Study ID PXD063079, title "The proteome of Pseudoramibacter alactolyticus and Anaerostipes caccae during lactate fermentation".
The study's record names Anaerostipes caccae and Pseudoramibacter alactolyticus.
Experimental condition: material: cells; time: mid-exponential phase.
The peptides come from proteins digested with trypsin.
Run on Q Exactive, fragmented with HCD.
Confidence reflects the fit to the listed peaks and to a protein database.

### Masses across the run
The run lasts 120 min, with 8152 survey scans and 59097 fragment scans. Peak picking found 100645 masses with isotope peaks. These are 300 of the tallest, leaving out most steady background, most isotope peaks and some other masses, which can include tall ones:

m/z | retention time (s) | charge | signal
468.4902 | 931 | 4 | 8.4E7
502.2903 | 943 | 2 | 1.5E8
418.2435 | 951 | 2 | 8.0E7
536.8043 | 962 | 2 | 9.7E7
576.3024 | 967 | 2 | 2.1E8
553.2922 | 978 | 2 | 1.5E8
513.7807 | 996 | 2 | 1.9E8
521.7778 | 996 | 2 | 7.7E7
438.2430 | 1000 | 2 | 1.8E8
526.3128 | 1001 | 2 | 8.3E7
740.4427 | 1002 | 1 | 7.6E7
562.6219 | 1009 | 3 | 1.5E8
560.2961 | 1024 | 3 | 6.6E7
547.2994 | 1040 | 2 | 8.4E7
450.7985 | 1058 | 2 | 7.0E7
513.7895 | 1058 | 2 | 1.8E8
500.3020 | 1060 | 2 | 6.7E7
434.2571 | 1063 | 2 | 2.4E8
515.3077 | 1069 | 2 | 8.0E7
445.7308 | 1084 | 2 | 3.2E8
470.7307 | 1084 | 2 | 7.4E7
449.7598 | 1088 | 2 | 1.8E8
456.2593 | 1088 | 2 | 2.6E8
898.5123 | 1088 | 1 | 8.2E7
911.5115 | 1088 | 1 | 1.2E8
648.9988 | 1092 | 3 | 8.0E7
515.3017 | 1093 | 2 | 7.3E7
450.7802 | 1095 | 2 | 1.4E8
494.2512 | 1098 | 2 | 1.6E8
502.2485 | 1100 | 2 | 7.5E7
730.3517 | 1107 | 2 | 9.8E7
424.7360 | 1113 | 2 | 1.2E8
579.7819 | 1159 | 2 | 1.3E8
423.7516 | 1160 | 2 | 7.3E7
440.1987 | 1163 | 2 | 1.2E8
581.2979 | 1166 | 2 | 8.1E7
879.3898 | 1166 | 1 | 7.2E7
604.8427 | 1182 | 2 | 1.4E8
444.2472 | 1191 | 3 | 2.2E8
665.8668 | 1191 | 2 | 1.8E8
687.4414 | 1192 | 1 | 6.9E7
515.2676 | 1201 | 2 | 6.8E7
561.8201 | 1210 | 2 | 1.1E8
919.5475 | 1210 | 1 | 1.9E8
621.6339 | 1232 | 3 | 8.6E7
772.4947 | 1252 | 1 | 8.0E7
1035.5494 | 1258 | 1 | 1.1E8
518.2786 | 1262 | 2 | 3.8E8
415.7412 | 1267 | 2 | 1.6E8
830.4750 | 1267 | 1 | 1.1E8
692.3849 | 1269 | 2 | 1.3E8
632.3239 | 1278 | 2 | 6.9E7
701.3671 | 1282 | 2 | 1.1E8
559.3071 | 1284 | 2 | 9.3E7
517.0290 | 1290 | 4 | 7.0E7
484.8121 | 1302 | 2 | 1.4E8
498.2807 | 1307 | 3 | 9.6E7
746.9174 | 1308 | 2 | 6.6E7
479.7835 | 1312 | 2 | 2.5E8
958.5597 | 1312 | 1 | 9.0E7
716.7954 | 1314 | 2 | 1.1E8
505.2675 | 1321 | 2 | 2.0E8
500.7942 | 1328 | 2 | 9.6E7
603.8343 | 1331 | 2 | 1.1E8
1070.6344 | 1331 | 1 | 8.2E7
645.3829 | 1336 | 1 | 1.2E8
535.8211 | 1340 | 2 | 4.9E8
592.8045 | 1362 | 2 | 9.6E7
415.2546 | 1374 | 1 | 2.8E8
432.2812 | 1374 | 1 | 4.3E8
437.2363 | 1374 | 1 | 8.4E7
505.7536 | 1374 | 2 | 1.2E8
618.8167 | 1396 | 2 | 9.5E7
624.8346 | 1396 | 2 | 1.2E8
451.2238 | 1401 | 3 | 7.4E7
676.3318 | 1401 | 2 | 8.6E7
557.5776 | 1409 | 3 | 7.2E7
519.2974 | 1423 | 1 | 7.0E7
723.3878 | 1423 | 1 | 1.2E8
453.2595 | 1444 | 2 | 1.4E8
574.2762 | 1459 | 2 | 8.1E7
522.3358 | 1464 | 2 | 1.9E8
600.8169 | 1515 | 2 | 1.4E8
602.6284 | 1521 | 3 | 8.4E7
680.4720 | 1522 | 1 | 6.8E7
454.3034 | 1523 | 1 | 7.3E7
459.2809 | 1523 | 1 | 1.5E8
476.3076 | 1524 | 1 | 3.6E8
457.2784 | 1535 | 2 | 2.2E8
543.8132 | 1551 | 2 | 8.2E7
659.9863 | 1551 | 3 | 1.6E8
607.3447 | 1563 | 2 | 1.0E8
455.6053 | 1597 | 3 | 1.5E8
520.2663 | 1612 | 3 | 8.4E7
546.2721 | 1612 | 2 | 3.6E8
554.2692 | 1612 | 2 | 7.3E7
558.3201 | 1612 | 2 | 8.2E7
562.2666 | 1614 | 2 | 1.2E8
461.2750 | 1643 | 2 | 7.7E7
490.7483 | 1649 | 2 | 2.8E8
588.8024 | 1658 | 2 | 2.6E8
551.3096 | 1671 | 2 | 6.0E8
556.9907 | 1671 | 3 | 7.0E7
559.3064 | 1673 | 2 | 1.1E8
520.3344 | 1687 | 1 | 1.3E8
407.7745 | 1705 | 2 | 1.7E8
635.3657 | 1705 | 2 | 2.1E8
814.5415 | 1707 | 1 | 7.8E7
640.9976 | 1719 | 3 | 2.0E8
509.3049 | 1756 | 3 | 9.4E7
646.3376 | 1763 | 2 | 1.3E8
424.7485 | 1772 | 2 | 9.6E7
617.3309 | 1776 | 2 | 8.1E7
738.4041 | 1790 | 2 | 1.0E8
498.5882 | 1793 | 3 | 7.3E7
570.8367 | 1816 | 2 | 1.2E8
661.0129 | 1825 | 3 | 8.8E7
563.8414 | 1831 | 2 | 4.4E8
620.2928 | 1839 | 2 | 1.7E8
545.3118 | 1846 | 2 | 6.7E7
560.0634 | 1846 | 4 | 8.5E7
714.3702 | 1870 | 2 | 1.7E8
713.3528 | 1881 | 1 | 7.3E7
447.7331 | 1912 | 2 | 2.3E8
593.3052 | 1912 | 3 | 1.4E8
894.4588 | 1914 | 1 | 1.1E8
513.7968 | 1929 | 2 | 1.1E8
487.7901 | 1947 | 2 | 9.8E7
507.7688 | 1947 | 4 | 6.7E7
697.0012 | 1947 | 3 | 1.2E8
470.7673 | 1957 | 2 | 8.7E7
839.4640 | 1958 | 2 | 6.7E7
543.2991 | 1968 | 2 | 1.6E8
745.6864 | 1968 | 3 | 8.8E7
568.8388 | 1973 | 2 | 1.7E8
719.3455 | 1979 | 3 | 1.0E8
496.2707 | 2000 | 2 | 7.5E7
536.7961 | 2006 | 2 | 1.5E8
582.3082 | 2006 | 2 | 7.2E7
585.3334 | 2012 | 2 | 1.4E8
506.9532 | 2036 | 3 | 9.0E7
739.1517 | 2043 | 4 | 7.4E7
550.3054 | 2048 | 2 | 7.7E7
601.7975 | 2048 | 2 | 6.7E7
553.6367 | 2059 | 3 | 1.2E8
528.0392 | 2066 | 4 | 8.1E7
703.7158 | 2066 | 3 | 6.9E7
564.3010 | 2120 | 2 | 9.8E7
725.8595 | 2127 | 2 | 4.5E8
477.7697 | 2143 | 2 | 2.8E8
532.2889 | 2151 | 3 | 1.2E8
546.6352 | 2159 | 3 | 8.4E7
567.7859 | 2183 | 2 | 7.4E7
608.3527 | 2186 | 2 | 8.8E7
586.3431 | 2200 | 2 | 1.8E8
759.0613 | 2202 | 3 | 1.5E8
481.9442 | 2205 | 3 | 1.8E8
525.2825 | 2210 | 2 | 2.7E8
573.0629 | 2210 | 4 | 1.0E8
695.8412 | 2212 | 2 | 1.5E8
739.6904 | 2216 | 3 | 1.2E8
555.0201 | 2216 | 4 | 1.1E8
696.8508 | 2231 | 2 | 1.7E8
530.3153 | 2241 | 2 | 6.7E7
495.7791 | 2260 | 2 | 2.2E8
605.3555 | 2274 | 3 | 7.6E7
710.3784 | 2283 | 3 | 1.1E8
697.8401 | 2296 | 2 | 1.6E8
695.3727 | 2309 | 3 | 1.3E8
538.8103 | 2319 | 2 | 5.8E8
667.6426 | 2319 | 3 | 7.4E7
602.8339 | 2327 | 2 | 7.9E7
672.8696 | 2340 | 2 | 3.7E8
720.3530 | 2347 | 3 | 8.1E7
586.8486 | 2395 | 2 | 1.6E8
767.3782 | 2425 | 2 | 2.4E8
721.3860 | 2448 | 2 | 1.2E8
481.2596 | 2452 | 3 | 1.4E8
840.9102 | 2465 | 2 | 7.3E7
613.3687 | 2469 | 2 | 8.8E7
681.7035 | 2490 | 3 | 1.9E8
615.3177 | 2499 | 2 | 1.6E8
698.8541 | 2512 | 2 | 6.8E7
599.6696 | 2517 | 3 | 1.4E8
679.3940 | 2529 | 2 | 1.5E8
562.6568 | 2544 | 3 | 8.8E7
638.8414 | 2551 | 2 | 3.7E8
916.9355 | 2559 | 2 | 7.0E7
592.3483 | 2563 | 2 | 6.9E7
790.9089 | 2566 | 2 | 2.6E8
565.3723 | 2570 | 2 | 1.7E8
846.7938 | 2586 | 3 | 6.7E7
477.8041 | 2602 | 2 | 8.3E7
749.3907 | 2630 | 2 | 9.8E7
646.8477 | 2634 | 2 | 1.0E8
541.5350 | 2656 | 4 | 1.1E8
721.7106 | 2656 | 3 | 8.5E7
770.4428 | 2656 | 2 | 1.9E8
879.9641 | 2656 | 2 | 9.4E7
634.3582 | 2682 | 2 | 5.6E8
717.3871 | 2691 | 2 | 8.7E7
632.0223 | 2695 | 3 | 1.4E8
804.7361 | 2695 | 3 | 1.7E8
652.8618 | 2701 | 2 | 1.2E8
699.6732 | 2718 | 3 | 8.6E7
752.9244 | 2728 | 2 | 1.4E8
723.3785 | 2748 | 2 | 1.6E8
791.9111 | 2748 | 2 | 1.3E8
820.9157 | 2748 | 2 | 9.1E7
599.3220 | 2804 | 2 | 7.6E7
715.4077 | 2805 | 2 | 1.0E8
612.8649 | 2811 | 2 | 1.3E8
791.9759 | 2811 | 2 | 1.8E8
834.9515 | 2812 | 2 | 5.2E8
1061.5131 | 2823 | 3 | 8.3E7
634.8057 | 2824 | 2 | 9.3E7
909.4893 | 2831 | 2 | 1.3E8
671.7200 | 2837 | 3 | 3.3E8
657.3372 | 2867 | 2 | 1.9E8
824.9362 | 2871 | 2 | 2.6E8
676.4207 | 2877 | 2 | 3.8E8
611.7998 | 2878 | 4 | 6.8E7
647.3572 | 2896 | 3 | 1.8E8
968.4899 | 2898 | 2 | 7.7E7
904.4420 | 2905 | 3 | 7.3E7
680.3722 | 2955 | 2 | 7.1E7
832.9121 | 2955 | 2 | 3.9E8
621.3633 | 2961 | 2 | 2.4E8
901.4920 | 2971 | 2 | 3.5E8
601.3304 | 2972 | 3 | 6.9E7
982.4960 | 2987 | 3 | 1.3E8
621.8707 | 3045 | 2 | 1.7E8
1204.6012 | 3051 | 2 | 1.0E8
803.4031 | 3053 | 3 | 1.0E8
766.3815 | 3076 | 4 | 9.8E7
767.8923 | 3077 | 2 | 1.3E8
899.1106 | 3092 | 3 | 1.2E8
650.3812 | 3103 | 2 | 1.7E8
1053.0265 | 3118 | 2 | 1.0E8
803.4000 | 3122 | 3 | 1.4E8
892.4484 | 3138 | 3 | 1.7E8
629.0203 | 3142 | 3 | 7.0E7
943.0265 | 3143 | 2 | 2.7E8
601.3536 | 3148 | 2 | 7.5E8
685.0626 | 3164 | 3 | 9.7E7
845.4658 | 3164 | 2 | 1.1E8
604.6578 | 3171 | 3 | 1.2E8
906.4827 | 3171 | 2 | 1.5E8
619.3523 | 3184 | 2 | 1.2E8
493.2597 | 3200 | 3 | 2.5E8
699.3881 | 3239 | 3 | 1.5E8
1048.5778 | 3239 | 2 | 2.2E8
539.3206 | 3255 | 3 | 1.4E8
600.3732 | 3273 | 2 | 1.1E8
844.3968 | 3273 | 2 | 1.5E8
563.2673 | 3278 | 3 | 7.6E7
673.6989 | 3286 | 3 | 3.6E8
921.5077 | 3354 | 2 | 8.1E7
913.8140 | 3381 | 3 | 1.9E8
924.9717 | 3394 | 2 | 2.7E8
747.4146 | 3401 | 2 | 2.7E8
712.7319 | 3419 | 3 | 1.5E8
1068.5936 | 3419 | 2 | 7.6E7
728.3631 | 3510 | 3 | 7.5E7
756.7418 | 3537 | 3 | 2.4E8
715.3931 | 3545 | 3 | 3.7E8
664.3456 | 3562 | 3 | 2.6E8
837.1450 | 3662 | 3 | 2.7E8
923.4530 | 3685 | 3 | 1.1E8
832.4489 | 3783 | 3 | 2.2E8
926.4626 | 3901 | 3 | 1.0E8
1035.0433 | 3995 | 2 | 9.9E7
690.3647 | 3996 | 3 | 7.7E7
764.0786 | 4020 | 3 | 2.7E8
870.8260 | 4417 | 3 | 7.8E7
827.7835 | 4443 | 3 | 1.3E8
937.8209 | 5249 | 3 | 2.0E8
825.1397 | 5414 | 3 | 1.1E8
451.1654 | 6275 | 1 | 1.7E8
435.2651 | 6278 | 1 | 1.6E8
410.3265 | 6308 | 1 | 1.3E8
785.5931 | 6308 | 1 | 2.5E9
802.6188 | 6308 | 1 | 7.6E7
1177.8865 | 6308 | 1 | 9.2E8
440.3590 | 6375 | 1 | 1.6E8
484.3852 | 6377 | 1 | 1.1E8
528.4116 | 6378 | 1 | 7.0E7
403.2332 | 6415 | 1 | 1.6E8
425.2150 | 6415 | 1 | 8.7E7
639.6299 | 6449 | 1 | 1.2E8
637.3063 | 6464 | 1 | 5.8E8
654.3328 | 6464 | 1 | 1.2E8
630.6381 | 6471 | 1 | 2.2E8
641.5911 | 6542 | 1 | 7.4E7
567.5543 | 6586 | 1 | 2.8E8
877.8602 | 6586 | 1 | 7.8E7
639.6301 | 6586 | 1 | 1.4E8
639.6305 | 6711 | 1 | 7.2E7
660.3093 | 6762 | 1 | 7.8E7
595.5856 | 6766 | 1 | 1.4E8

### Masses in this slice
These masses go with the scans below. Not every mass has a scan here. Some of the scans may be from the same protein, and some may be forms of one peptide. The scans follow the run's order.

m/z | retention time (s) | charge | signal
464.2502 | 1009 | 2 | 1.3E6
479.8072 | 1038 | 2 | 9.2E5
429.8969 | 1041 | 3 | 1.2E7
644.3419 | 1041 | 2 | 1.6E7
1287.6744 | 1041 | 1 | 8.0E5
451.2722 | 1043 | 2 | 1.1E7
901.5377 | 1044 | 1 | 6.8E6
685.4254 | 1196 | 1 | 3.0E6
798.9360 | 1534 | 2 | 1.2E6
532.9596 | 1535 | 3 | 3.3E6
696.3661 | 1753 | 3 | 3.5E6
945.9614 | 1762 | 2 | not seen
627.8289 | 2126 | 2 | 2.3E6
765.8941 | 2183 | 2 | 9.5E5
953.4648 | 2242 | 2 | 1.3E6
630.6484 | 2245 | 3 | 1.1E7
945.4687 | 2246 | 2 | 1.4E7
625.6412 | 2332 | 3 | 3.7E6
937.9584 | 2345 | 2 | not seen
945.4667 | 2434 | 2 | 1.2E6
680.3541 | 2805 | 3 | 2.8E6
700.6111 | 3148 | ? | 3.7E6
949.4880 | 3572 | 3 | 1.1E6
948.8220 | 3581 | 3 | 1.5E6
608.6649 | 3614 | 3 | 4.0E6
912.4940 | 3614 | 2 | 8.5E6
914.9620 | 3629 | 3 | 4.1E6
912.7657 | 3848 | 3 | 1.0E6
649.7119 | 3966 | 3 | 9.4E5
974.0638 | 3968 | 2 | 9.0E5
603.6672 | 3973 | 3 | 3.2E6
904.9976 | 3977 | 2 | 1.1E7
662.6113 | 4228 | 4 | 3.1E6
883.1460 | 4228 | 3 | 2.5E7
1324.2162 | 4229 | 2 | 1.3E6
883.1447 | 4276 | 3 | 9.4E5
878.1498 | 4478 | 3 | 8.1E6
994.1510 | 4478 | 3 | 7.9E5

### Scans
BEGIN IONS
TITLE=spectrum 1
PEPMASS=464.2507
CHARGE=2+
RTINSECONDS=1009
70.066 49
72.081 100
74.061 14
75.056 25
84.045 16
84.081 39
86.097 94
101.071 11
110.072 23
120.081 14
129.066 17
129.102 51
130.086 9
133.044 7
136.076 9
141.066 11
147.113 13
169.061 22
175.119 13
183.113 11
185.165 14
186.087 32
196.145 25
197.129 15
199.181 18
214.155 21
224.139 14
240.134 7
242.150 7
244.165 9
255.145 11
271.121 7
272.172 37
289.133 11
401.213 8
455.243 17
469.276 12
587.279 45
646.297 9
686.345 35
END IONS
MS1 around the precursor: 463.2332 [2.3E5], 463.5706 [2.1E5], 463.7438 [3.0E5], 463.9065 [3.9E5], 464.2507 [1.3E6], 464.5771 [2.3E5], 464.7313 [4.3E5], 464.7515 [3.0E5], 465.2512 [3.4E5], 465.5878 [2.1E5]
Peak identities: [(175.12, "y1"), (272.17, "y2"), (401.21, "y3"), (587.28, "y5"), (686.35, "y6"), (242.15, "b2"), (255.15, "y2-17"), (224.14, "b2-18"), (101.07, "a1"), (214.16, "a2"), (455.24, "parent-18(2+)"), (70.07, "immonium P"), (72.08, "immonium V"), (84.05, "immonium E-18"), (86.10, "immonium L/I")]
Rank 1: QLVGEEPR
P(correct): 0.99
From: Phosphate acetyltransferase (pta, B0M9X1, Anaerostipes caccae)

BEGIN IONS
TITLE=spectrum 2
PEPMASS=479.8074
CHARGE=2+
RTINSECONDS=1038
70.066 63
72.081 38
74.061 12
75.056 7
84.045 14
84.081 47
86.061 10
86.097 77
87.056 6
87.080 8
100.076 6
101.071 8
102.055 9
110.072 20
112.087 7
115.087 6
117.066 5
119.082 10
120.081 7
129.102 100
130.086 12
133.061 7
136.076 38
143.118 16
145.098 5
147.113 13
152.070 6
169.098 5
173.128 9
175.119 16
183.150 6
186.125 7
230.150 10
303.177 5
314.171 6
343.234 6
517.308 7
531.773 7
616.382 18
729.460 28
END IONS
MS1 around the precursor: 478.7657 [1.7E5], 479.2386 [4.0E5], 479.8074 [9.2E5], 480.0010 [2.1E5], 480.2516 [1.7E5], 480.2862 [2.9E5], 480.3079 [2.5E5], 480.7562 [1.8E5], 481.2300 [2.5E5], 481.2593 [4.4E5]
Peak identities: [(175.12, "y1"), (303.18, "y2"), (517.31, "y4"), (616.38, "y5"), (729.46, "y6"), (230.15, "b2"), (343.23, "b3"), (74.06, "a1"), (72.08, "immonium V"), (84.05, "immonium Q-17"), (84.08, "immonium K-17"), (86.10, "immonium L/I"), (101.07, "immonium Q"), (112.09, "immonium R-17")]
Rank 1: TKLVTIQR
P(correct): 0.99
From: Aluminum resistance protein (ANACAC_00320, B0M9U7, Anaerostipes caccae)

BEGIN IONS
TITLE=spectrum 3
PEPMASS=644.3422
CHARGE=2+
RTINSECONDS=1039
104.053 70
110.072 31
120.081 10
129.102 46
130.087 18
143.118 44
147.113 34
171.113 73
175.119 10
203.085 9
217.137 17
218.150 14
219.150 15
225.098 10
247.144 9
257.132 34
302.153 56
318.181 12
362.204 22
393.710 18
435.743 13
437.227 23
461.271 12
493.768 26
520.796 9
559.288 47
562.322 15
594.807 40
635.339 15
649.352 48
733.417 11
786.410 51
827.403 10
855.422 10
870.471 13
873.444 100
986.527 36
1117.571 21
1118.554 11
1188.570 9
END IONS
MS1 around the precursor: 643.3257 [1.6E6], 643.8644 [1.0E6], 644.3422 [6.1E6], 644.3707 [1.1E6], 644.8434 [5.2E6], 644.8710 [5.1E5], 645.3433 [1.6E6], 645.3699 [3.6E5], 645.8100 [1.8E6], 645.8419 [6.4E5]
Peak identities: [(147.11, "y1"), (218.15, "y2"), (362.20, "y4"), (461.27, "y5"), (562.32, "y6"), (649.35, "y7"), (786.41, "y8"), (393.71, "y8(2+)"), (873.44, "y9"), (437.23, "y9(2+)"), (986.53, "y10"), (493.77, "y10(2+)"), (1117.57, "y11"), (559.29, "y11(2+)"), (594.81, "y12(2+)"), (171.11, "b2"), (302.15, "b3"), (827.40, "b8"), (129.10, "y1-18"), (130.09, "y1-17"), (143.12, "a2"), (635.34, "parent-18(2+)"), (203.09, "int. AM"), (225.10, "int. SH"), (104.05, "immonium M"), (110.07, "immonium H")]
Rank 1: VAMLSHSTVGSAK
P(correct): 0.99
From: Phosphate acetyltransferase (pta, B0M9X1, Anaerostipes caccae)

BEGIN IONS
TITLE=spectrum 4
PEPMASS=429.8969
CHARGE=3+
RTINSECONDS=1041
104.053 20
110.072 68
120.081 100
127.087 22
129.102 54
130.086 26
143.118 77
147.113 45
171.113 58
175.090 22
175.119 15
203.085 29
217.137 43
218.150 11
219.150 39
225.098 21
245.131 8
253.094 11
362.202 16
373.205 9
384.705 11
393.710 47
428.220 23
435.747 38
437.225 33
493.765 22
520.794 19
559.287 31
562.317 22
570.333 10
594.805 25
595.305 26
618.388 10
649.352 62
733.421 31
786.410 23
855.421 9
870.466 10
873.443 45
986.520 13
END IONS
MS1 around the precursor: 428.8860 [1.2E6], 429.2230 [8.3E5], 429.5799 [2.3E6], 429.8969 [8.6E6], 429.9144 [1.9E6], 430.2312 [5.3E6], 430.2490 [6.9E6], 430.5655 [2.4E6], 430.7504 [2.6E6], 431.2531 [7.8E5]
Same neutral mass as scan 3, in a different charge state and at about the same time. Recurring here: that scan's y8, y8(2+), y9, y9(2+), y10, y10(2+), y11(2+) and y12(2+).
Peak identities: [(147.11, "y1"), (218.15, "y2"), (362.20, "y4"), (562.32, "y6"), (649.35, "y7"), (786.41, "y8"), (393.71, "y8(2+)"), (873.44, "y9"), (437.23, "y9(2+)"), (986.52, "y10"), (493.77, "y10(2+)"), (559.29, "y11(2+)"), (594.81, "y12(2+)"), (171.11, "b2"), (129.10, "y1-18"), (130.09, "y1-17"), (384.71, "y8-18(2+)"), (428.22, "y9-18(2+)"), (143.12, "a2"), (175.09, "int. AM-28"), (203.09, "int. AM"), (217.14, "int. ML-28"), (225.10, "int. SH"), (245.13, "int. ML"), (104.05, "immonium M"), (110.07, "immonium H"), (595.31, "y12(2+)+i")]
Rank 1: VAMLSHSTVGSAK
P(correct): 0.99
From: Phosphate acetyltransferase (pta, B0M9X1, Anaerostipes caccae)

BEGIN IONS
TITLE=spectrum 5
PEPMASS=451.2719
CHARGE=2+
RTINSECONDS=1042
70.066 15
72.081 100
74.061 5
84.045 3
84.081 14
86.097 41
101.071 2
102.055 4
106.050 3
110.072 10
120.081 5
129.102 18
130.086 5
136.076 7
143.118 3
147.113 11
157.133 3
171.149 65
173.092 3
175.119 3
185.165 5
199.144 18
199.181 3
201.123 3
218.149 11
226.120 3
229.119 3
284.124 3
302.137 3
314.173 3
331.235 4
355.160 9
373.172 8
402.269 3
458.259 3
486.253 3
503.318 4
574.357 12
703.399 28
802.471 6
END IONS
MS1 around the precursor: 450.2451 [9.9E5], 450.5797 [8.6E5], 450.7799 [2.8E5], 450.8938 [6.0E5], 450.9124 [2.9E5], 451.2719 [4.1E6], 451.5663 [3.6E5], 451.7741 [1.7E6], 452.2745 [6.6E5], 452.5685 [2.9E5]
Peak identities: [(147.11, "y1"), (218.15, "y2"), (331.24, "y3"), (402.27, "y4"), (503.32, "y5"), (574.36, "y6"), (703.40, "y7"), (802.47, "y8"), (199.14, "b2"), (129.10, "y1-18"), (130.09, "y1-17"), (201.12, "y2-17"), (171.15, "a2"), (173.09, "int. AT"), (229.12, "int. VE"), (284.12, "int. EAT-18"), (302.14, "int. EAT"), (373.17, "int. EATA"), (72.08, "immonium V"), (74.06, "immonium T"), (84.05, "immonium E-18"), (84.08, "immonium K-17"), (86.10, "immonium L/I"), (102.06, "immonium E")]
Rank 1: VVEATAIAK
P(correct): 0.99
From: Phosphate acetyltransferase (pta, B0M9X1, Anaerostipes caccae)

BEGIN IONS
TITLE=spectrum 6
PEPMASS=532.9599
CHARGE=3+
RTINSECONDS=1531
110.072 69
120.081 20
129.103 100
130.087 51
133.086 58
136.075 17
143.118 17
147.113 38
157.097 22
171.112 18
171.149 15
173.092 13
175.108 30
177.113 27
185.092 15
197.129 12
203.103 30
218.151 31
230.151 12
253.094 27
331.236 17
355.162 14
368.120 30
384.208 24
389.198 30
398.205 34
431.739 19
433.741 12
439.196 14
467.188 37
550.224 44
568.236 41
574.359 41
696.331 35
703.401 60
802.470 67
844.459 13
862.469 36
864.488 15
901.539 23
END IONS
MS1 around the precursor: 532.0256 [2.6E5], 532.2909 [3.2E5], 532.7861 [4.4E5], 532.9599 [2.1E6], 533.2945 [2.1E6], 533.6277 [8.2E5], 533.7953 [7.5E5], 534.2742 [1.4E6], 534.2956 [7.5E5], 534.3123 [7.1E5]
Compared with scan 5, the neutral mass is about 695.33 Da heavier. The peaks in common include that scan's y1, y2, y3, y6, y7 and y8.
Peak identities: [(147.11, "y1"), (218.15, "y2"), (331.24, "y3"), (574.36, "y6"), (703.40, "y7"), (802.47, "y8"), (901.54, "y9"), (253.09, "b2"), (368.12, "b3"), (467.19, "b4"), (568.24, "b5"), (696.33, "b6"), (398.21, "b7(2+)"), (129.10, "y1-18"), (130.09, "y1-17"), (550.22, "b5-18"), (389.20, "b7-18(2+)"), (439.20, "a4"), (173.09, "int. AT"), (230.15, "int. TK"), (110.07, "immonium H")]
Rank 1: HDDVTKVVEATAIAK
P(correct): 0.99
From: Phosphate acetyltransferase (pta, B0M9X1, Anaerostipes caccae)

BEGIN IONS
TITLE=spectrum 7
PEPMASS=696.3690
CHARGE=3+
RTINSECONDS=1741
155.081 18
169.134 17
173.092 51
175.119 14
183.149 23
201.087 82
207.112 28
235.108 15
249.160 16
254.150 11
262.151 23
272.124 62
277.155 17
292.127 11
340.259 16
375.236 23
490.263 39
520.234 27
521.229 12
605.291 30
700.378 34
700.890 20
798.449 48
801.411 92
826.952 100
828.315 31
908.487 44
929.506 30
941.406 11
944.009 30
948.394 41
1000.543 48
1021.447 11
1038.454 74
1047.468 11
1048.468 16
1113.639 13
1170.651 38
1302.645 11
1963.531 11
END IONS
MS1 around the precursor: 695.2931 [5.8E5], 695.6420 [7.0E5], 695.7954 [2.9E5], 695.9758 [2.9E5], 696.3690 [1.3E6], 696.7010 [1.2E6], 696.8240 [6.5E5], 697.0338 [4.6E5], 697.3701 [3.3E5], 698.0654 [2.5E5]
Peak identities: [(175.12, "y1"), (262.15, "y2"), (375.24, "y3"), (490.26, "y4"), (605.29, "y5"), (801.41, "y7"), (929.51, "y8"), (1000.54, "y9"), (1113.64, "y10"), (1170.65, "y11"), (700.38, "y13(2+)"), (798.45, "y15(2+)"), (826.95, "y16(2+)"), (908.49, "y17(2+)"), (944.01, "y18(2+)"), (201.09, "b2"), (272.12, "b3"), (173.09, "a2"), (155.08, "int. GP"), (207.11, "int. AY-28"), (235.11, "int. AY"), (254.15, "int. GPV"), (292.13, "int. AYG")]
Rank 1: AEAYGPVTQGIAKPVN[Deamidated]DLSR
P(correct): 0.99
From: Phosphate acetyltransferase (pta, B0M9X1, Anaerostipes caccae)

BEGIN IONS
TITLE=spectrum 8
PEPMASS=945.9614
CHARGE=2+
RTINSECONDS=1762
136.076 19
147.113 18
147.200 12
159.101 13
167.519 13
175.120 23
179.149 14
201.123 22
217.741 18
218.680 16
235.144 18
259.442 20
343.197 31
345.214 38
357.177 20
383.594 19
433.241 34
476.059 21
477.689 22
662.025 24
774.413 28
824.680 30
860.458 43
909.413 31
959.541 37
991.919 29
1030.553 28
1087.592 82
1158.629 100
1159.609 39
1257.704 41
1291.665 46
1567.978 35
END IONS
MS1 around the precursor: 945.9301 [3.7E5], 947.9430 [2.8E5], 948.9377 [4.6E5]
Peak identities: [(175.12, "y1"), (860.46, "y8"), (959.54, "y9"), (1030.55, "y10"), (1087.59, "y11"), (1158.63, "y12"), (1257.70, "y13")]
Rank 1: AGDADGM[Oxidation]VAGAVNSSANVLR
P(correct): 0.90
From: Phosphate acetyltransferase (pta, B0M9X1, Anaerostipes caccae)

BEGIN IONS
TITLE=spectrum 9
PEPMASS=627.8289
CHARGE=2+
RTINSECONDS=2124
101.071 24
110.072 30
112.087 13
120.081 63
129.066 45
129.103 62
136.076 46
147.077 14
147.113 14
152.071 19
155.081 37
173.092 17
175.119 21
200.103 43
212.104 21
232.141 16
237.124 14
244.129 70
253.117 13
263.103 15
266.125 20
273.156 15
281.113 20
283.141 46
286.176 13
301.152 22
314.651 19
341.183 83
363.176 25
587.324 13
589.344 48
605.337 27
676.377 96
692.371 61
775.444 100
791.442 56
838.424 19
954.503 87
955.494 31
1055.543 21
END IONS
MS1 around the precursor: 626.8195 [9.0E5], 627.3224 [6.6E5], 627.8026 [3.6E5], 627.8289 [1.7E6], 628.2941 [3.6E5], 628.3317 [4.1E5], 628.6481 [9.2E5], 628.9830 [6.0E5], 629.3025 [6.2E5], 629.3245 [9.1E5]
Peak identities: [(175.12, "y1"), (791.44, "y7"), (954.50, "y8"), (244.13, "b2"), (301.15, "b3"), (283.14, "b3-18"), (273.16, "a3"), (112.09, "immonium R-17"), (120.08, "immonium F"), (136.08, "immonium Y")]
Rank 1: KDGYGFADLLR
P(correct): 0.90
From: tRNA-2-methylthio-N(6)-dimethylallyladenosine synthase (miaB, E6MFU1, Pseudoramibacter alactolyticus)

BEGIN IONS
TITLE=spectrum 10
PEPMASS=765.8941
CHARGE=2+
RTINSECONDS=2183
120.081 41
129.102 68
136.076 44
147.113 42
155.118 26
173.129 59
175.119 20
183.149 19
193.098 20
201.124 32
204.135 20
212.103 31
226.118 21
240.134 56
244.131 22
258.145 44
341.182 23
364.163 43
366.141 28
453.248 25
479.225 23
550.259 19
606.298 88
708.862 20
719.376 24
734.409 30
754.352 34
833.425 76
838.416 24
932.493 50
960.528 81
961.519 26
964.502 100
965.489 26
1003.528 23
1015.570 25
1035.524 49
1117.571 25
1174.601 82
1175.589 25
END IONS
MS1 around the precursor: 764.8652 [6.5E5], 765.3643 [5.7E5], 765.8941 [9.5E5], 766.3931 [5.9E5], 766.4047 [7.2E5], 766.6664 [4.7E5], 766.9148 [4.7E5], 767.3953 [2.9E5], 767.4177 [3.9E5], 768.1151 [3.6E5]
Peak identities: [(147.11, "y1"), (204.14, "y2"), (364.16, "y3"), (754.35, "y7"), (964.50, "y9"), (1035.52, "y10"), (708.86, "y15(2+)"), (212.10, "b2"), (129.10, "y1-18"), (366.14, "b5-17"), (479.23, "b6-17"), (550.26, "b7-17"), (453.25, "int. PGGGLA"), (136.08, "immonium Y")]
Rank 1: NPGGGLAPIGGYIC[Carbamidomethyl]GK
P(correct): 0.99
From: Aluminum resistance protein (ANACAC_00320, B0M9U7, Anaerostipes caccae)

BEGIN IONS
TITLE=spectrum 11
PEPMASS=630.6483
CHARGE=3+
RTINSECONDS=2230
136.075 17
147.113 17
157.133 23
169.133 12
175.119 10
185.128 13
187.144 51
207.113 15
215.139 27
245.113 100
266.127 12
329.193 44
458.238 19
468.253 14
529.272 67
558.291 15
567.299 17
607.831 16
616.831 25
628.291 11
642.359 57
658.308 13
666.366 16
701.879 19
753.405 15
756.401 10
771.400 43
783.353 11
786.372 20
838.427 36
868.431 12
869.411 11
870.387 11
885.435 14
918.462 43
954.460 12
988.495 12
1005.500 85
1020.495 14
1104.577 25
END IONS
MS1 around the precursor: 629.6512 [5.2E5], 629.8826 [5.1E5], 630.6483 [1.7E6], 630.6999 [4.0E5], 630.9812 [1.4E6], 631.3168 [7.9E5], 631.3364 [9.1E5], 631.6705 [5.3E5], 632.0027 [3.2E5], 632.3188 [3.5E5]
Peak identities: [(175.12, "y1"), (329.19, "y3"), (458.24, "y4"), (529.27, "y5"), (642.36, "y6"), (771.40, "y7"), (918.46, "y8"), (1005.50, "y9"), (1104.58, "y10"), (215.14, "b2"), (658.31, "b6"), (786.37, "b7"), (885.44, "b8"), (954.46, "b9-18"), (187.14, "a2"), (157.13, "int. IA-28"), (185.13, "int. IA")]
Rank 1: TLEEGQQVSFEIAEGPR
P(correct): 0.99
From: Cold-shock DNA-binding domain protein (ANACAC_00103, B0M9E0, Anaerostipes caccae)

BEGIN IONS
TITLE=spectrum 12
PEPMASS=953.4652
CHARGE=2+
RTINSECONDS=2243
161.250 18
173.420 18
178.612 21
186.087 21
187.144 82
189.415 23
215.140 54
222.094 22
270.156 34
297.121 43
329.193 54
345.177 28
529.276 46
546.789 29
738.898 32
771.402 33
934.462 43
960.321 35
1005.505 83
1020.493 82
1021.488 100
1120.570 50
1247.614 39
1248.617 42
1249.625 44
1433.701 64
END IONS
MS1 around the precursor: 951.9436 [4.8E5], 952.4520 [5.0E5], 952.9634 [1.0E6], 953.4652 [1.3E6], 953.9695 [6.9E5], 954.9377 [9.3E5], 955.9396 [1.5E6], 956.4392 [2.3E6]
Peak identities: none
Rank 1: unknown

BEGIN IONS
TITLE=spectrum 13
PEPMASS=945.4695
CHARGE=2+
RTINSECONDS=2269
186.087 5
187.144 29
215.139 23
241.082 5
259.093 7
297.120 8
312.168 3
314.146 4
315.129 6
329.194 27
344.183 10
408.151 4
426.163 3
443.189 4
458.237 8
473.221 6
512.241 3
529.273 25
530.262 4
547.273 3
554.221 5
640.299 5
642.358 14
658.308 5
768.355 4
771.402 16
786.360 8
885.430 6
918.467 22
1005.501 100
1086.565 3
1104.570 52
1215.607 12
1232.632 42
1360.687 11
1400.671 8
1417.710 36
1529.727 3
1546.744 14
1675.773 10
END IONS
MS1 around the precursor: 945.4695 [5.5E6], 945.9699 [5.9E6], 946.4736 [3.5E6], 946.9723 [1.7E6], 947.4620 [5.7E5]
Same neutral mass as scan 11, at another charge. Shared peaks include that scan's y3, y4, y5, y6, y7, y8, y9 and y10.
Peak identities: [(329.19, "y3"), (458.24, "y4"), (529.27, "y5"), (642.36, "y6"), (771.40, "y7"), (918.47, "y8"), (1005.50, "y9"), (1104.57, "y10"), (1232.63, "y11"), (1360.69, "y12"), (1417.71, "y13"), (1546.74, "y14"), (1675.77, "y15"), (215.14, "b2"), (344.18, "b3"), (473.22, "b4"), (658.31, "b6"), (786.36, "b7"), (885.43, "b8"), (312.17, "y3-17"), (1086.57, "y10-18"), (1215.61, "y11-17"), (1400.67, "y13-17"), (1529.73, "y14-17"), (512.24, "b5-18"), (640.30, "b6-18"), (768.36, "b7-18"), (187.14, "a2"), (186.09, "int. GQ"), (241.08, "int. EE-18"), (259.09, "int. EE"), (297.12, "int. EGQ-18"), (314.15, "int. GQQ"), (315.13, "int. EGQ"), (443.19, "int. EGQQ")]
Rank 1: TLEEGQQVSFEIAEGPR
P(correct): 0.99
From: Cold-shock DNA-binding domain protein (ANACAC_00103, B0M9E0, Anaerostipes caccae)

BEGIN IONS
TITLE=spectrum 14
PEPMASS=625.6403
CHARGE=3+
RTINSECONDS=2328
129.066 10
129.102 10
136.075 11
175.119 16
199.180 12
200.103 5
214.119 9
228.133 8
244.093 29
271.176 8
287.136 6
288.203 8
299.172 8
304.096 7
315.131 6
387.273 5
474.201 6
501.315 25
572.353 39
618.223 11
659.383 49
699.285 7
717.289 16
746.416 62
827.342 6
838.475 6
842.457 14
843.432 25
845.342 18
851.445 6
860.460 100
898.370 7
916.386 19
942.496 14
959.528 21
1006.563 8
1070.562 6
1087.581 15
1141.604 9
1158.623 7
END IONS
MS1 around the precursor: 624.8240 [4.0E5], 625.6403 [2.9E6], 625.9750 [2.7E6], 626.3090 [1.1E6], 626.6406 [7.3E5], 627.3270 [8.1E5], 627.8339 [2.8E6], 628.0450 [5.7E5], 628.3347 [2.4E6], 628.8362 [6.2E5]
Compared with scan 8, this peptide measures about 16.01 Da lighter. Recurring here: scan 8's y1, y8, y9, y11 and y12.
Peak identities: [(175.12, "y1"), (288.20, "y2"), (387.27, "y3"), (501.32, "y4"), (572.35, "y5"), (659.38, "y6"), (746.42, "y7"), (860.46, "y8"), (959.53, "y9"), (1087.58, "y11"), (1158.62, "y12"), (129.07, "b2"), (244.09, "b3"), (315.13, "b4"), (618.22, "b7"), (717.29, "b8"), (845.34, "b10"), (916.39, "b11"), (271.18, "y2-17"), (842.46, "y8-18"), (843.43, "y8-17"), (942.50, "y9-17"), (1070.56, "y11-17"), (1141.60, "y12-17"), (699.29, "b8-18"), (827.34, "b10-18"), (898.37, "b11-18"), (287.14, "a4"), (200.10, "int. AGA"), (214.12, "int. VN"), (228.13, "int. VAG"), (299.17, "int. VAGA"), (304.10, "int. DGM")]
Rank 1: AGDADGMVAGAVNSSANVLR
P(correct): 0.99
From: Phosphate acetyltransferase (pta, B0M9X1, Anaerostipes caccae)

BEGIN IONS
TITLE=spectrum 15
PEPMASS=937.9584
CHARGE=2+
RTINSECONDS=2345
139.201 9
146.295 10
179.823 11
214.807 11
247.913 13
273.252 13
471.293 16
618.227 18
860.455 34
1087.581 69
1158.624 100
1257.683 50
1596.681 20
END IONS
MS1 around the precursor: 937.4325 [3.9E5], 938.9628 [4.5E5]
Same neutral mass as scan 14, at another charge and at about the same time. The peaks in common include that scan's y8, y11 and y12.
Peak identities: [(860.46, "y8"), (1087.58, "y11"), (1158.62, "y12"), (1257.68, "y13")]
Rank 1: AGDADGMVAGAVNSSANVLR
P(correct): 0.60
From: Phosphate acetyltransferase (pta, B0M9X1, Anaerostipes caccae), if the peptide is right

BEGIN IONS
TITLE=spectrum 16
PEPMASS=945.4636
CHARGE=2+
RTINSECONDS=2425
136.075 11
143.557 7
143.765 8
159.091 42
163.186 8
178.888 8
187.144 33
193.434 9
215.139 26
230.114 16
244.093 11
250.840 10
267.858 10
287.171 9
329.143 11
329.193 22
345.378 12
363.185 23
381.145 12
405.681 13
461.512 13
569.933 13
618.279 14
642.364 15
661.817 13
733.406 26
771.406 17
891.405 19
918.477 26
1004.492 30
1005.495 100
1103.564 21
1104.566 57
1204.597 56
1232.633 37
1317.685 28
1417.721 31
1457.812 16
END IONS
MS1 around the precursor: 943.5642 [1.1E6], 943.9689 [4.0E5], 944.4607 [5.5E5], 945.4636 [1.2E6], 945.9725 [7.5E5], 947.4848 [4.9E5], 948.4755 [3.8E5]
Same neutral mass as scan 11, at another charge, but 3 min later. Shared peaks include scan 11's b2, y3, y6, y7, y8, y9 and y10.
Peak identities: [(329.19, "y3"), (642.36, "y6"), (771.41, "y7"), (918.48, "y8"), (1005.50, "y9"), (1104.57, "y10"), (1232.63, "y11"), (1417.72, "y13"), (215.14, "b2"), (187.14, "a2")]
Rank 1: TLEEGQQVSFEIAEGPR
P(correct): 0.99
From: Cold-shock DNA-binding domain protein (ANACAC_00103, B0M9E0, Anaerostipes caccae)

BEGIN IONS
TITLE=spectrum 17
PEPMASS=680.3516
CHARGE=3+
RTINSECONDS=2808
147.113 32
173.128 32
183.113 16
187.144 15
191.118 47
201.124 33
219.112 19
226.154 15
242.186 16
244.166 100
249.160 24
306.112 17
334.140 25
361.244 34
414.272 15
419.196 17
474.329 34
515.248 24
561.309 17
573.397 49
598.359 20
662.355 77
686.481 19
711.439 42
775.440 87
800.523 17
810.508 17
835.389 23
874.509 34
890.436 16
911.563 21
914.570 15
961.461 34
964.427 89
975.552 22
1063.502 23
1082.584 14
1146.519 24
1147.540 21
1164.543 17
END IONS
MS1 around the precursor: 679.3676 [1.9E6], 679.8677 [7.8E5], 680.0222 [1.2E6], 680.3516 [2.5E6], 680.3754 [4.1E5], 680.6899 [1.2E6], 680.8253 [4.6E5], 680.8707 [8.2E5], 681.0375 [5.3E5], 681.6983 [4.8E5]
Peak identities: none
Rank 1: unknown
Several fragments fit a peptide of similar m/z: LKDEYDAEVTVLTM[Oxidation]GLPK (3+), giving y1 147.11, b2 242.19, y2 244.17, y4 414.27, y5 561.31, y6 662.36, y7 775.44, y8 874.51, b8 964.43, y9 975.55, b10 1164.54

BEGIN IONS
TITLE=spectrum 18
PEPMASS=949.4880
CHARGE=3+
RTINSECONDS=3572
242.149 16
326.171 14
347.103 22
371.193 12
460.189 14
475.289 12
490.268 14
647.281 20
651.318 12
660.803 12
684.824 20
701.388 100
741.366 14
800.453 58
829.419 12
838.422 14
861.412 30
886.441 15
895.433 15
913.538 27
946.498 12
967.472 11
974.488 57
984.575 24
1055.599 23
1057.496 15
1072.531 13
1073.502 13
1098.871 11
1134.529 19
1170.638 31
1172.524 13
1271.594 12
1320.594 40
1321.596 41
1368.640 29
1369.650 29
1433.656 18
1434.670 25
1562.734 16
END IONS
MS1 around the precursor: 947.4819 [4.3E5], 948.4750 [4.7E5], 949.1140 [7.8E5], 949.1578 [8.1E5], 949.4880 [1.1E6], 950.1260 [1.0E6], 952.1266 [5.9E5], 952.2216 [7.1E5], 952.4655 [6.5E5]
Peak identities: [(475.29, "y5"), (701.39, "y7"), (800.45, "y8"), (913.54, "y9"), (984.58, "y10"), (1170.64, "y12"), (647.28, "b5"), (861.41, "b7"), (974.49, "b8"), (1134.53, "b9"), (1320.59, "b11"), (660.80, "b11(2+)"), (895.43, "b15(2+)"), (946.50, "a8"), (242.15, "int. LQ"), (326.17, "int. VPE"), (347.10, "int. C[Carbamidomethyl]GE"), (371.19, "int. ELQ"), (460.19, "int. IC[Carbamidomethyl]GE"), (1321.60, "b11+i")]
Rank 1: RDYPDTLIC[Carbamidomethyl]GELQLDAAIVPEVAASK at M+2
P(correct): 0.90
Close rivals: RDYPDTLIC[Carbamidomethyl]GELQ[Deamidated]LDAAIVPEVAASK at M+1 (0.10)
Deamidation and a 13C precursor both add about 1 Da.
From: Phosphate acetyltransferase (pta, B0M9X1, Anaerostipes caccae)

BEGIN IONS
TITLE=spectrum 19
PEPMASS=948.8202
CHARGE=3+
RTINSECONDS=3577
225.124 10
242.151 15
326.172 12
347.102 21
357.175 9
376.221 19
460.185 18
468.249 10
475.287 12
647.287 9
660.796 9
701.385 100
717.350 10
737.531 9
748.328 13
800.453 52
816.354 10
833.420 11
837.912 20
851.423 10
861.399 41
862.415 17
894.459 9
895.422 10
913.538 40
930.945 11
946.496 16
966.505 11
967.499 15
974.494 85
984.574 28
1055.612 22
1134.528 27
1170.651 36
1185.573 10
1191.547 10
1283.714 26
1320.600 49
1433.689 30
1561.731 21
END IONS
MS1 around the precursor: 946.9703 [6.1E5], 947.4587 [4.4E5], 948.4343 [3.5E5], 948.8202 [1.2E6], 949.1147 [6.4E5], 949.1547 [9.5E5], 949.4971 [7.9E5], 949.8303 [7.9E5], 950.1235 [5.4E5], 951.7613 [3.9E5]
Peak identities: [(376.22, "y4"), (475.29, "y5"), (701.39, "y7"), (800.45, "y8"), (913.54, "y9"), (984.57, "y10"), (1055.61, "y11"), (1170.65, "y12"), (1283.71, "y13"), (647.29, "b5"), (748.33, "b6"), (861.40, "b7"), (974.49, "b8"), (1134.53, "b9"), (1191.55, "b10"), (1320.60, "b11"), (660.80, "b11(2+)"), (1433.69, "b12"), (717.35, "b12(2+)"), (1561.73, "b13"), (837.91, "b14(2+)"), (895.42, "b15(2+)"), (930.95, "b16(2+)"), (1185.57, "b21(2+)"), (833.42, "a7"), (946.50, "a8"), (242.15, "int. LQ"), (326.17, "int. VPE"), (347.10, "int. C[Carbamidomethyl]GE"), (357.18, "int. QLD"), (460.19, "int. IC[Carbamidomethyl]GE"), (468.25, "int. PEVAA")]
Rank 1: RDYPDTLIC[Carbamidomethyl]GELQLDAAIVPEVAASK
P(correct): 0.99
From: Phosphate acetyltransferase (pta, B0M9X1, Anaerostipes caccae)

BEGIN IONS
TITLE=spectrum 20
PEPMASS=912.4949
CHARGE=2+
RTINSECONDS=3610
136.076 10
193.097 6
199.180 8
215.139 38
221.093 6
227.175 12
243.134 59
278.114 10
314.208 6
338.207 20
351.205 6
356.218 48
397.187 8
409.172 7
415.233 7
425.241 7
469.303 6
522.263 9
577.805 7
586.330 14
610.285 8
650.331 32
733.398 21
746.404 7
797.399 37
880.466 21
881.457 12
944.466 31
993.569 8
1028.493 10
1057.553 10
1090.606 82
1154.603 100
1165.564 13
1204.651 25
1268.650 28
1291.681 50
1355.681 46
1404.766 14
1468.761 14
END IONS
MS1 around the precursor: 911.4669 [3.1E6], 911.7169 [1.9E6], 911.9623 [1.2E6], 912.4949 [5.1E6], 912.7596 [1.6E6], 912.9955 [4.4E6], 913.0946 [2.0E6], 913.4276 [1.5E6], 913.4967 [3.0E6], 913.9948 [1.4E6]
Peak identities: [(650.33, "y6"), (797.40, "y7"), (944.47, "y8"), (1057.55, "y9"), (1154.60, "y10"), (577.81, "y10(2+)"), (1268.65, "y11"), (1355.68, "y12"), (1468.76, "y13"), (243.13, "b2"), (356.22, "b3"), (469.30, "b4"), (586.33, "y6-64"), (733.40, "y7-64"), (880.47, "y8-64"), (1090.61, "y10-64"), (1204.65, "y11-64"), (1291.68, "y12-64"), (1404.77, "y13-64"), (338.21, "b3-18"), (215.14, "a2"), (199.18, "int. IL-28"), (227.18, "int. IL"), (314.21, "int. LLS")]
Rank 1: EILLSNPLFFGATM[Oxidation]VR
P(correct): 0.99
From: Phosphate acetyltransferase (pta, B0M9X1, Anaerostipes caccae)

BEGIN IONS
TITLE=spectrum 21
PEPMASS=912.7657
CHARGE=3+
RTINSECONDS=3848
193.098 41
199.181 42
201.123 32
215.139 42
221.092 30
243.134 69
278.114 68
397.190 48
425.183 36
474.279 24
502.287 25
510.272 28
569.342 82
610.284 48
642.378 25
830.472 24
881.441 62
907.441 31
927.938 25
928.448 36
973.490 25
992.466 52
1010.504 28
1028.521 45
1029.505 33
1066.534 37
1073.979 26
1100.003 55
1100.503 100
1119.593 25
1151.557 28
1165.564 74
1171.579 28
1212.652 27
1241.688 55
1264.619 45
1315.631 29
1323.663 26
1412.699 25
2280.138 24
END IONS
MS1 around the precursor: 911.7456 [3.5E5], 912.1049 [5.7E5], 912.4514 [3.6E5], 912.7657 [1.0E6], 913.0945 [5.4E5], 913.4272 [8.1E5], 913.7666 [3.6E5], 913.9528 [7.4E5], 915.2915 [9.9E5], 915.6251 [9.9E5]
Peak identities: [(610.28, "y6"), (881.44, "y9"), (1165.56, "y11"), (1264.62, "y12"), (927.94, "y18(2+)"), (992.47, "y19(2+)"), (1100.00, "y21(2+)"), (221.09, "b2"), (278.11, "b3"), (425.18, "b4"), (1010.50, "y10-18"), (193.10, "a2"), (397.19, "a4"), (928.45, "y18(2+)+i"), (1100.50, "y21(2+)+i")]
Rank 1: GYGFISQEGGDDVFVHFSAISGDGFK
P(correct): 0.90
From: Cold-shock DNA-binding domain protein (ANACAC_00103, B0M9E0, Anaerostipes caccae)

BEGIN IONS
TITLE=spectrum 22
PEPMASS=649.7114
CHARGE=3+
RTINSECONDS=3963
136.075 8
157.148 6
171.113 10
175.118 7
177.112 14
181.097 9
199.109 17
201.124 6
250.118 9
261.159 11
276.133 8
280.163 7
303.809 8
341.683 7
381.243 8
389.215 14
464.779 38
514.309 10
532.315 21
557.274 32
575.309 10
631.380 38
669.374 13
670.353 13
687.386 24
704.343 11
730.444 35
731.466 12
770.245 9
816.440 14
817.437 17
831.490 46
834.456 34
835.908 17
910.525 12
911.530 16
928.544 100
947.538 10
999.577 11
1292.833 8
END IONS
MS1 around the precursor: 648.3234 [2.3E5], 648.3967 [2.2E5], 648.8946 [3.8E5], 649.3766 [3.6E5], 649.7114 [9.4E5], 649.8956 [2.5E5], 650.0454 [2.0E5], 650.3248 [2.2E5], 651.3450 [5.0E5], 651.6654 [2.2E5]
Peak identities: [(532.32, "y5"), (631.38, "y6"), (730.44, "y7"), (831.49, "y8"), (928.54, "y9"), (464.78, "y9(2+)"), (999.58, "y10"), (276.13, "b2"), (389.22, "b3"), (687.39, "b6"), (834.46, "b7"), (947.54, "b8"), (201.12, "y4-17(2+)"), (910.53, "y9-18"), (911.53, "y9-17"), (557.27, "b5-17"), (669.37, "b6-18"), (670.35, "b6-17"), (816.44, "b7-18"), (817.44, "b7-17"), (171.11, "int. GL"), (181.10, "int. PT-18"), (199.11, "int. PT"), (261.16, "int. FL")]
Rank 1: QFLQGLFLAPTVVNSALK at M+1
P(correct): 0.99
From: Aluminum resistance protein (ANACAC_00320, B0M9U7, Anaerostipes caccae)

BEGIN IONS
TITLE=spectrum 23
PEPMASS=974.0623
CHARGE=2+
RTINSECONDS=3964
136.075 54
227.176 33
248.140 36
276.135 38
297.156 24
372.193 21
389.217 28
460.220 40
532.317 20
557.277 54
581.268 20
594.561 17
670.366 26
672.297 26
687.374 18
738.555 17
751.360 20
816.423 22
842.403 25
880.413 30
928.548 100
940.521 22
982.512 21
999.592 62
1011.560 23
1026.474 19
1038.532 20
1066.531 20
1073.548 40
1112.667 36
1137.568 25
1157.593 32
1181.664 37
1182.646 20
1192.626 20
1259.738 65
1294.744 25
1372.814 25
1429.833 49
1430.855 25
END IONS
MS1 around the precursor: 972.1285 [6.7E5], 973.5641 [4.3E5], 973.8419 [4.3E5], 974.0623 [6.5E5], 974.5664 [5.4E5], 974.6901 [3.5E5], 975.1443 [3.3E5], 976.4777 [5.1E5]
Peak identities: [(532.32, "y5"), (928.55, "y9"), (999.59, "y10"), (1112.67, "y11"), (1259.74, "y12"), (1372.81, "y13"), (1429.83, "y14"), (276.14, "b2"), (389.22, "b3"), (687.37, "b6"), (372.19, "b3-17"), (557.28, "b5-17"), (670.37, "b6-17"), (248.14, "a2")]
Rank 1: QFLQGLFLAPTVVNSALK at M+1
P(correct): 0.99
From: Aluminum resistance protein (ANACAC_00320, B0M9U7, Anaerostipes caccae)

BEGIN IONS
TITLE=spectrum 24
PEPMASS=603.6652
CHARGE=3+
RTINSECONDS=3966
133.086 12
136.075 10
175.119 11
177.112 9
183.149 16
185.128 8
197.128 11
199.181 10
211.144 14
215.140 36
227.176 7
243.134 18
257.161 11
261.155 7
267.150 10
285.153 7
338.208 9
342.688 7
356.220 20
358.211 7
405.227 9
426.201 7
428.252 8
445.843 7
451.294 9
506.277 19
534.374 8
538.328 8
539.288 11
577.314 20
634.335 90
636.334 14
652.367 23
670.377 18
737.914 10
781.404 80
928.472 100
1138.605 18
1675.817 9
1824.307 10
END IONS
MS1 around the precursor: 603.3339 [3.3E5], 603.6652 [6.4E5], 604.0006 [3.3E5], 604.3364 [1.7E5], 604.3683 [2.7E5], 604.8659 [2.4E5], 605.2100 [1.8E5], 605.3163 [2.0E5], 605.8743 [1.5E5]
Peak identities: [(175.12, "y1"), (405.23, "y3"), (506.28, "y4"), (577.31, "y5"), (634.34, "y6"), (781.40, "y7"), (928.47, "y8"), (1138.61, "y10"), (243.13, "b2"), (356.22, "b3"), (670.38, "b6"), (257.16, "y2-17"), (338.21, "b3-18"), (451.29, "b4-18"), (538.33, "b5-18"), (652.37, "b6-18"), (215.14, "a2"), (183.15, "int. PL-28"), (199.18, "int. IL-28"), (211.14, "int. PL"), (227.18, "int. IL"), (358.21, "int. PLF"), (428.25, "int. LLSN")]
Rank 1: EILLSNPLFFGATMVR at M+1
P(correct): 0.99
From: Phosphate acetyltransferase (pta, B0M9X1, Anaerostipes caccae)

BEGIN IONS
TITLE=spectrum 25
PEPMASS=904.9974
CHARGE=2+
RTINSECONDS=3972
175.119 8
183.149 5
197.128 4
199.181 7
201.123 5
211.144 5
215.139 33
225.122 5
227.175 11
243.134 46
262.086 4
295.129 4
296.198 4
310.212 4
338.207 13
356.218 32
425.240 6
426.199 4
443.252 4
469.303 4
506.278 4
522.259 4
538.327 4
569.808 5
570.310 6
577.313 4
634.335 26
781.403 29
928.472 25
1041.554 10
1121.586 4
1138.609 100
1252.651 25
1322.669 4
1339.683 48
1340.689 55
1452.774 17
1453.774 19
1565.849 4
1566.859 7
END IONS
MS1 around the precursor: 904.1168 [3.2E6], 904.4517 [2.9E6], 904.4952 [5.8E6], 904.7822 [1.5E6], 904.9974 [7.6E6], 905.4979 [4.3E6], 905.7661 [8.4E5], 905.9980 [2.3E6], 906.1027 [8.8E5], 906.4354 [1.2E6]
Peak identities: [(175.12, "y1"), (506.28, "y4"), (577.31, "y5"), (634.34, "y6"), (781.40, "y7"), (928.47, "y8"), (1041.55, "y9"), (1138.61, "y10"), (569.81, "y10(2+)"), (1252.65, "y11"), (1339.68, "y12"), (1452.77, "y13"), (1565.85, "y14"), (243.13, "b2"), (356.22, "b3"), (469.30, "b4"), (1121.59, "y10-17"), (1322.67, "y12-17"), (225.12, "b2-18"), (338.21, "b3-18"), (538.33, "b5-18"), (215.14, "a2"), (183.15, "int. PL-28"), (199.18, "int. IL-28"), (201.12, "int. LS"), (211.14, "int. PL"), (227.18, "int. IL"), (570.31, "y10(2+)+i"), (1340.69, "y12+i"), (1453.77, "y13+i"), (1566.86, "y14+i")]
Rank 1: EILLSNPLFFGATMVR at M+1
P(correct): 0.99
From: Phosphate acetyltransferase (pta, B0M9X1, Anaerostipes caccae)

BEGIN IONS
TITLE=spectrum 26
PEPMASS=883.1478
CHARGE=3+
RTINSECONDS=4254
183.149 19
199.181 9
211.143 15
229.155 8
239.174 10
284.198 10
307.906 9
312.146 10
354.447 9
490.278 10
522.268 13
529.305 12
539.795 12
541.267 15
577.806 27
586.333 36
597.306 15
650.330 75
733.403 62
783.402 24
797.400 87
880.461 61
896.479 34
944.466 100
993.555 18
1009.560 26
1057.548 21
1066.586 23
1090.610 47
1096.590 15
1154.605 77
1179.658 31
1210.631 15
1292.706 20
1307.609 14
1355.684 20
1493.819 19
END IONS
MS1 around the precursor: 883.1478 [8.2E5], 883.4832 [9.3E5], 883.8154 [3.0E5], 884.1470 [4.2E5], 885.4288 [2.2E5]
Relative to scan 20, the neutral mass is about 823.45 Da heavier. The peaks in common include scan 20's y6, y7, y8, y9, y10, y10(2+) and y12. Moved by the same mass: that scan's b2 to 1066.59 (b10 here), b3 to 1179.66 (b11 here).
Peak identities: [(522.27, "y4"), (650.33, "y6"), (797.40, "y7"), (944.47, "y8"), (1057.55, "y9"), (1154.61, "y10"), (577.81, "y10(2+)"), (1355.68, "y12"), (284.20, "b3"), (1066.59, "b10"), (1179.66, "b11"), (1493.82, "b14"), (586.33, "y6-64"), (733.40, "y7-64"), (993.56, "y9-64"), (1090.61, "y10-64"), (183.15, "int. LP-28"), (211.14, "int. LP")]
Rank 1: GLLPEDAKEILLSNPLFFGATM[Oxidation]VR
P(correct): 0.90
From: Phosphate acetyltransferase (pta, B0M9X1, Anaerostipes caccae)

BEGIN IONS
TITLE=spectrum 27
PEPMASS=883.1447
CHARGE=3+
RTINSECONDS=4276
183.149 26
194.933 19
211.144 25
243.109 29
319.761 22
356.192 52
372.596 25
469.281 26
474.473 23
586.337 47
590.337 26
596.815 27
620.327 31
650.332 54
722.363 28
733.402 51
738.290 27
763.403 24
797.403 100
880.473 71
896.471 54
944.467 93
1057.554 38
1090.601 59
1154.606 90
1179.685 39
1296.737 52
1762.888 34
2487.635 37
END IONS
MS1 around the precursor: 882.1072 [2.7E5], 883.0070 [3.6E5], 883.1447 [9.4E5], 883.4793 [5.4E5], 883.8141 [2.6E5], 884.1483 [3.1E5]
The same precursor as scan 26 and at about the same time. The peaks in common include scan 26's y6, y7, y8, y9 and y10.
Peak identities: [(650.33, "y6"), (797.40, "y7"), (944.47, "y8"), (1057.55, "y9"), (1154.61, "y10"), (590.34, "b11(2+)"), (586.34, "y6-64"), (733.40, "y7-64"), (880.47, "y8-64")]
Rank 1: GLLPEDAKEILLSNPLFFGATM[Oxidation]VR
P(correct): 0.90
From: Phosphate acetyltransferase (pta, B0M9X1, Anaerostipes caccae)

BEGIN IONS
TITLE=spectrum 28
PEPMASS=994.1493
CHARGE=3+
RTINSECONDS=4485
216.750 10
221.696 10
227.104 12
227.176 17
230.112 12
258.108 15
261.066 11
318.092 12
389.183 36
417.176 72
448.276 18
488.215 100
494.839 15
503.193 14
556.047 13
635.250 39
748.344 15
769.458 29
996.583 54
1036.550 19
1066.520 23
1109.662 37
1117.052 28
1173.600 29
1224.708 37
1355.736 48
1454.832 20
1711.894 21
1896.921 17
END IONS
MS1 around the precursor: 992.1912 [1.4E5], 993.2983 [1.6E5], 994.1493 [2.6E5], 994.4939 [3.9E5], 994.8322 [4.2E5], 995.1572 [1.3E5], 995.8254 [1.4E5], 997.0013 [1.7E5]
Peak identities: none
Rank 1: no confident match

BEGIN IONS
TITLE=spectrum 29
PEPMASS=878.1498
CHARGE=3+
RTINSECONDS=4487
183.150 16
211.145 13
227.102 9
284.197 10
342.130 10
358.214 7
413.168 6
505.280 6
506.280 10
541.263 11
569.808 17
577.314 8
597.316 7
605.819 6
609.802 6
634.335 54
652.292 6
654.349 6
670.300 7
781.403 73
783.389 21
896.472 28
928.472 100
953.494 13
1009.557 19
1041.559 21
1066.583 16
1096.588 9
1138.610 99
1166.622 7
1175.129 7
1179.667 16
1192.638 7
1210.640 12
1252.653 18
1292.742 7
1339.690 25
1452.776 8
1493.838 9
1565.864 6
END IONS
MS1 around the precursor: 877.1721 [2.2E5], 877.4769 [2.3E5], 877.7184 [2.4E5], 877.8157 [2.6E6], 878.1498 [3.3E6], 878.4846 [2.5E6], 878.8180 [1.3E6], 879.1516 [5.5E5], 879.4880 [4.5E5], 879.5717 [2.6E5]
Peak identities: [(506.28, "y4"), (577.31, "y5"), (634.34, "y6"), (781.40, "y7"), (928.47, "y8"), (1041.56, "y9"), (1138.61, "y10"), (569.81, "y10(2+)"), (1252.65, "y11"), (1339.69, "y12"), (1452.78, "y13"), (1565.86, "y14"), (284.20, "b3"), (953.49, "b9"), (1066.58, "b10"), (1179.67, "b11"), (1292.74, "b12"), (1493.84, "b14"), (183.15, "int. LP-28"), (211.15, "int. LP"), (227.10, "int. PE"), (342.13, "int. PED"), (358.21, "int. PLF"), (413.17, "int. PEDA"), (505.28, "int. PLFF"), (541.26, "int. PEDAK")]
Rank 1: GLLPEDAKEILLSNPLFFGATMVR at M+1
P(correct): 0.99
From: Phosphate acetyltransferase (pta, B0M9X1, Anaerostipes caccae)

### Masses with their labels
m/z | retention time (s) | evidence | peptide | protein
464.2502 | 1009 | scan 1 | QLVGEEPR | pta
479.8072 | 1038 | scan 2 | TKLVTIQR | Aluminum resistance protein (B0M9U7)
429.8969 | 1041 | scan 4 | VAMLSHSTVGSAK | pta
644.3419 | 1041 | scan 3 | VAMLSHSTVGSAK | pta
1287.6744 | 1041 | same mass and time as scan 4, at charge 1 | VAMLSHSTVGSAK | pta
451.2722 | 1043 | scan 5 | VVEATAIAK | pta
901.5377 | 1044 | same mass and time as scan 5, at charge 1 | VVEATAIAK | pta
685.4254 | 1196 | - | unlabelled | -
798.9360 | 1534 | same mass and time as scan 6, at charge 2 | HDDVTKVVEATAIAK | pta
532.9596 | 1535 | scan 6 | HDDVTKVVEATAIAK | pta
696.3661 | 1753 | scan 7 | AEAYGPVTQGIAKPVN[Deamidated]DLSR | pta
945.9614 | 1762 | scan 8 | AGDADGM[Oxidation]VAGAVNSSANVLR | pta
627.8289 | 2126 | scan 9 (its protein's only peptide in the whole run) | KDGYGFADLLR | miaB (rests on one peptide)
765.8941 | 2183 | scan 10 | NPGGGLAPIGGYIC[Carbamidomethyl]GK | Aluminum resistance protein (B0M9U7)
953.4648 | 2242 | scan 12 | unlabelled | -
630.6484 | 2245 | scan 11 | TLEEGQQVSFEIAEGPR | Cold-shock DNA-binding domain protein (B0M9E0)
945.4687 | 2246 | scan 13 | TLEEGQQVSFEIAEGPR | Cold-shock DNA-binding domain protein (B0M9E0)
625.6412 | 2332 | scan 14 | AGDADGMVAGAVNSSANVLR | pta
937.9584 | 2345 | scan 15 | AGDADGMVAGAVNSSANVLR (uncertain) | pta, if the peptide is right
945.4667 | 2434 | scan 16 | TLEEGQQVSFEIAEGPR | Cold-shock DNA-binding domain protein (B0M9E0)
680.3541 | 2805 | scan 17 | unlabelled | -
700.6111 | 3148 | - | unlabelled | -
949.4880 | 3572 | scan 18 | RDYPDTLIC[Carbamidomethyl]GELQLDAAIVPEVAASK at M+2 | pta
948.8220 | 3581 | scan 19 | RDYPDTLIC[Carbamidomethyl]GELQLDAAIVPEVAASK | pta
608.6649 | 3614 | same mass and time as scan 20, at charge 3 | EILLSNPLFFGATM[Oxidation]VR | pta
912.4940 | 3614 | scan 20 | EILLSNPLFFGATM[Oxidation]VR | pta
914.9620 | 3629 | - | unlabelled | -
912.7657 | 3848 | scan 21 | GYGFISQEGGDDVFVHFSAISGDGFK | Cold-shock DNA-binding domain protein (B0M9E0)
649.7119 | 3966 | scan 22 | QFLQGLFLAPTVVNSALK at M+1 | Aluminum resistance protein (B0M9U7)
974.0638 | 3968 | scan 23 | QFLQGLFLAPTVVNSALK at M+1 | Aluminum resistance protein (B0M9U7)
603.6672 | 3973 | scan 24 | EILLSNPLFFGATMVR at M+1 | pta
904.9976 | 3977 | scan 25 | EILLSNPLFFGATMVR at M+1 | pta
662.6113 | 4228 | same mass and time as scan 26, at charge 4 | GLLPEDAKEILLSNPLFFGATM[Oxidation]VR | pta
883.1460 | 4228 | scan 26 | GLLPEDAKEILLSNPLFFGATM[Oxidation]VR | pta
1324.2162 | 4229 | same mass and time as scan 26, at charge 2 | GLLPEDAKEILLSNPLFFGATM[Oxidation]VR | pta
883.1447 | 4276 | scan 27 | GLLPEDAKEILLSNPLFFGATM[Oxidation]VR | pta
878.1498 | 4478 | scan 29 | GLLPEDAKEILLSNPLFFGATMVR at M+1 | pta
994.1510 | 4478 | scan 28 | unlabelled | -

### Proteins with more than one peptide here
- Scans 1, 3, 4, 5, 6, 7, 8, 14, 18, 19, 20, 24, 25, 26, 27 and 29: 9 peptides of Phosphate acetyltransferase (pta, B0M9X1, Anaerostipes caccae). These scans cover residues 90-133, 196-257 and 291-310 of its 334 residues. Scan 15 may belong here too.
- Scans 2, 10, 22 and 23: 3 peptides of Aluminum resistance protein (ANACAC_00320, B0M9U7, Anaerostipes caccae). These scans cover residues 171-178, 239-254 and 283-300 of its 427 residues.
- Scans 11, 13, 16 and 21: 2 peptides of Cold-shock DNA-binding domain protein (ANACAC_00103, B0M9E0, Anaerostipes caccae). These scans cover residues 14-56 of its 67 residues.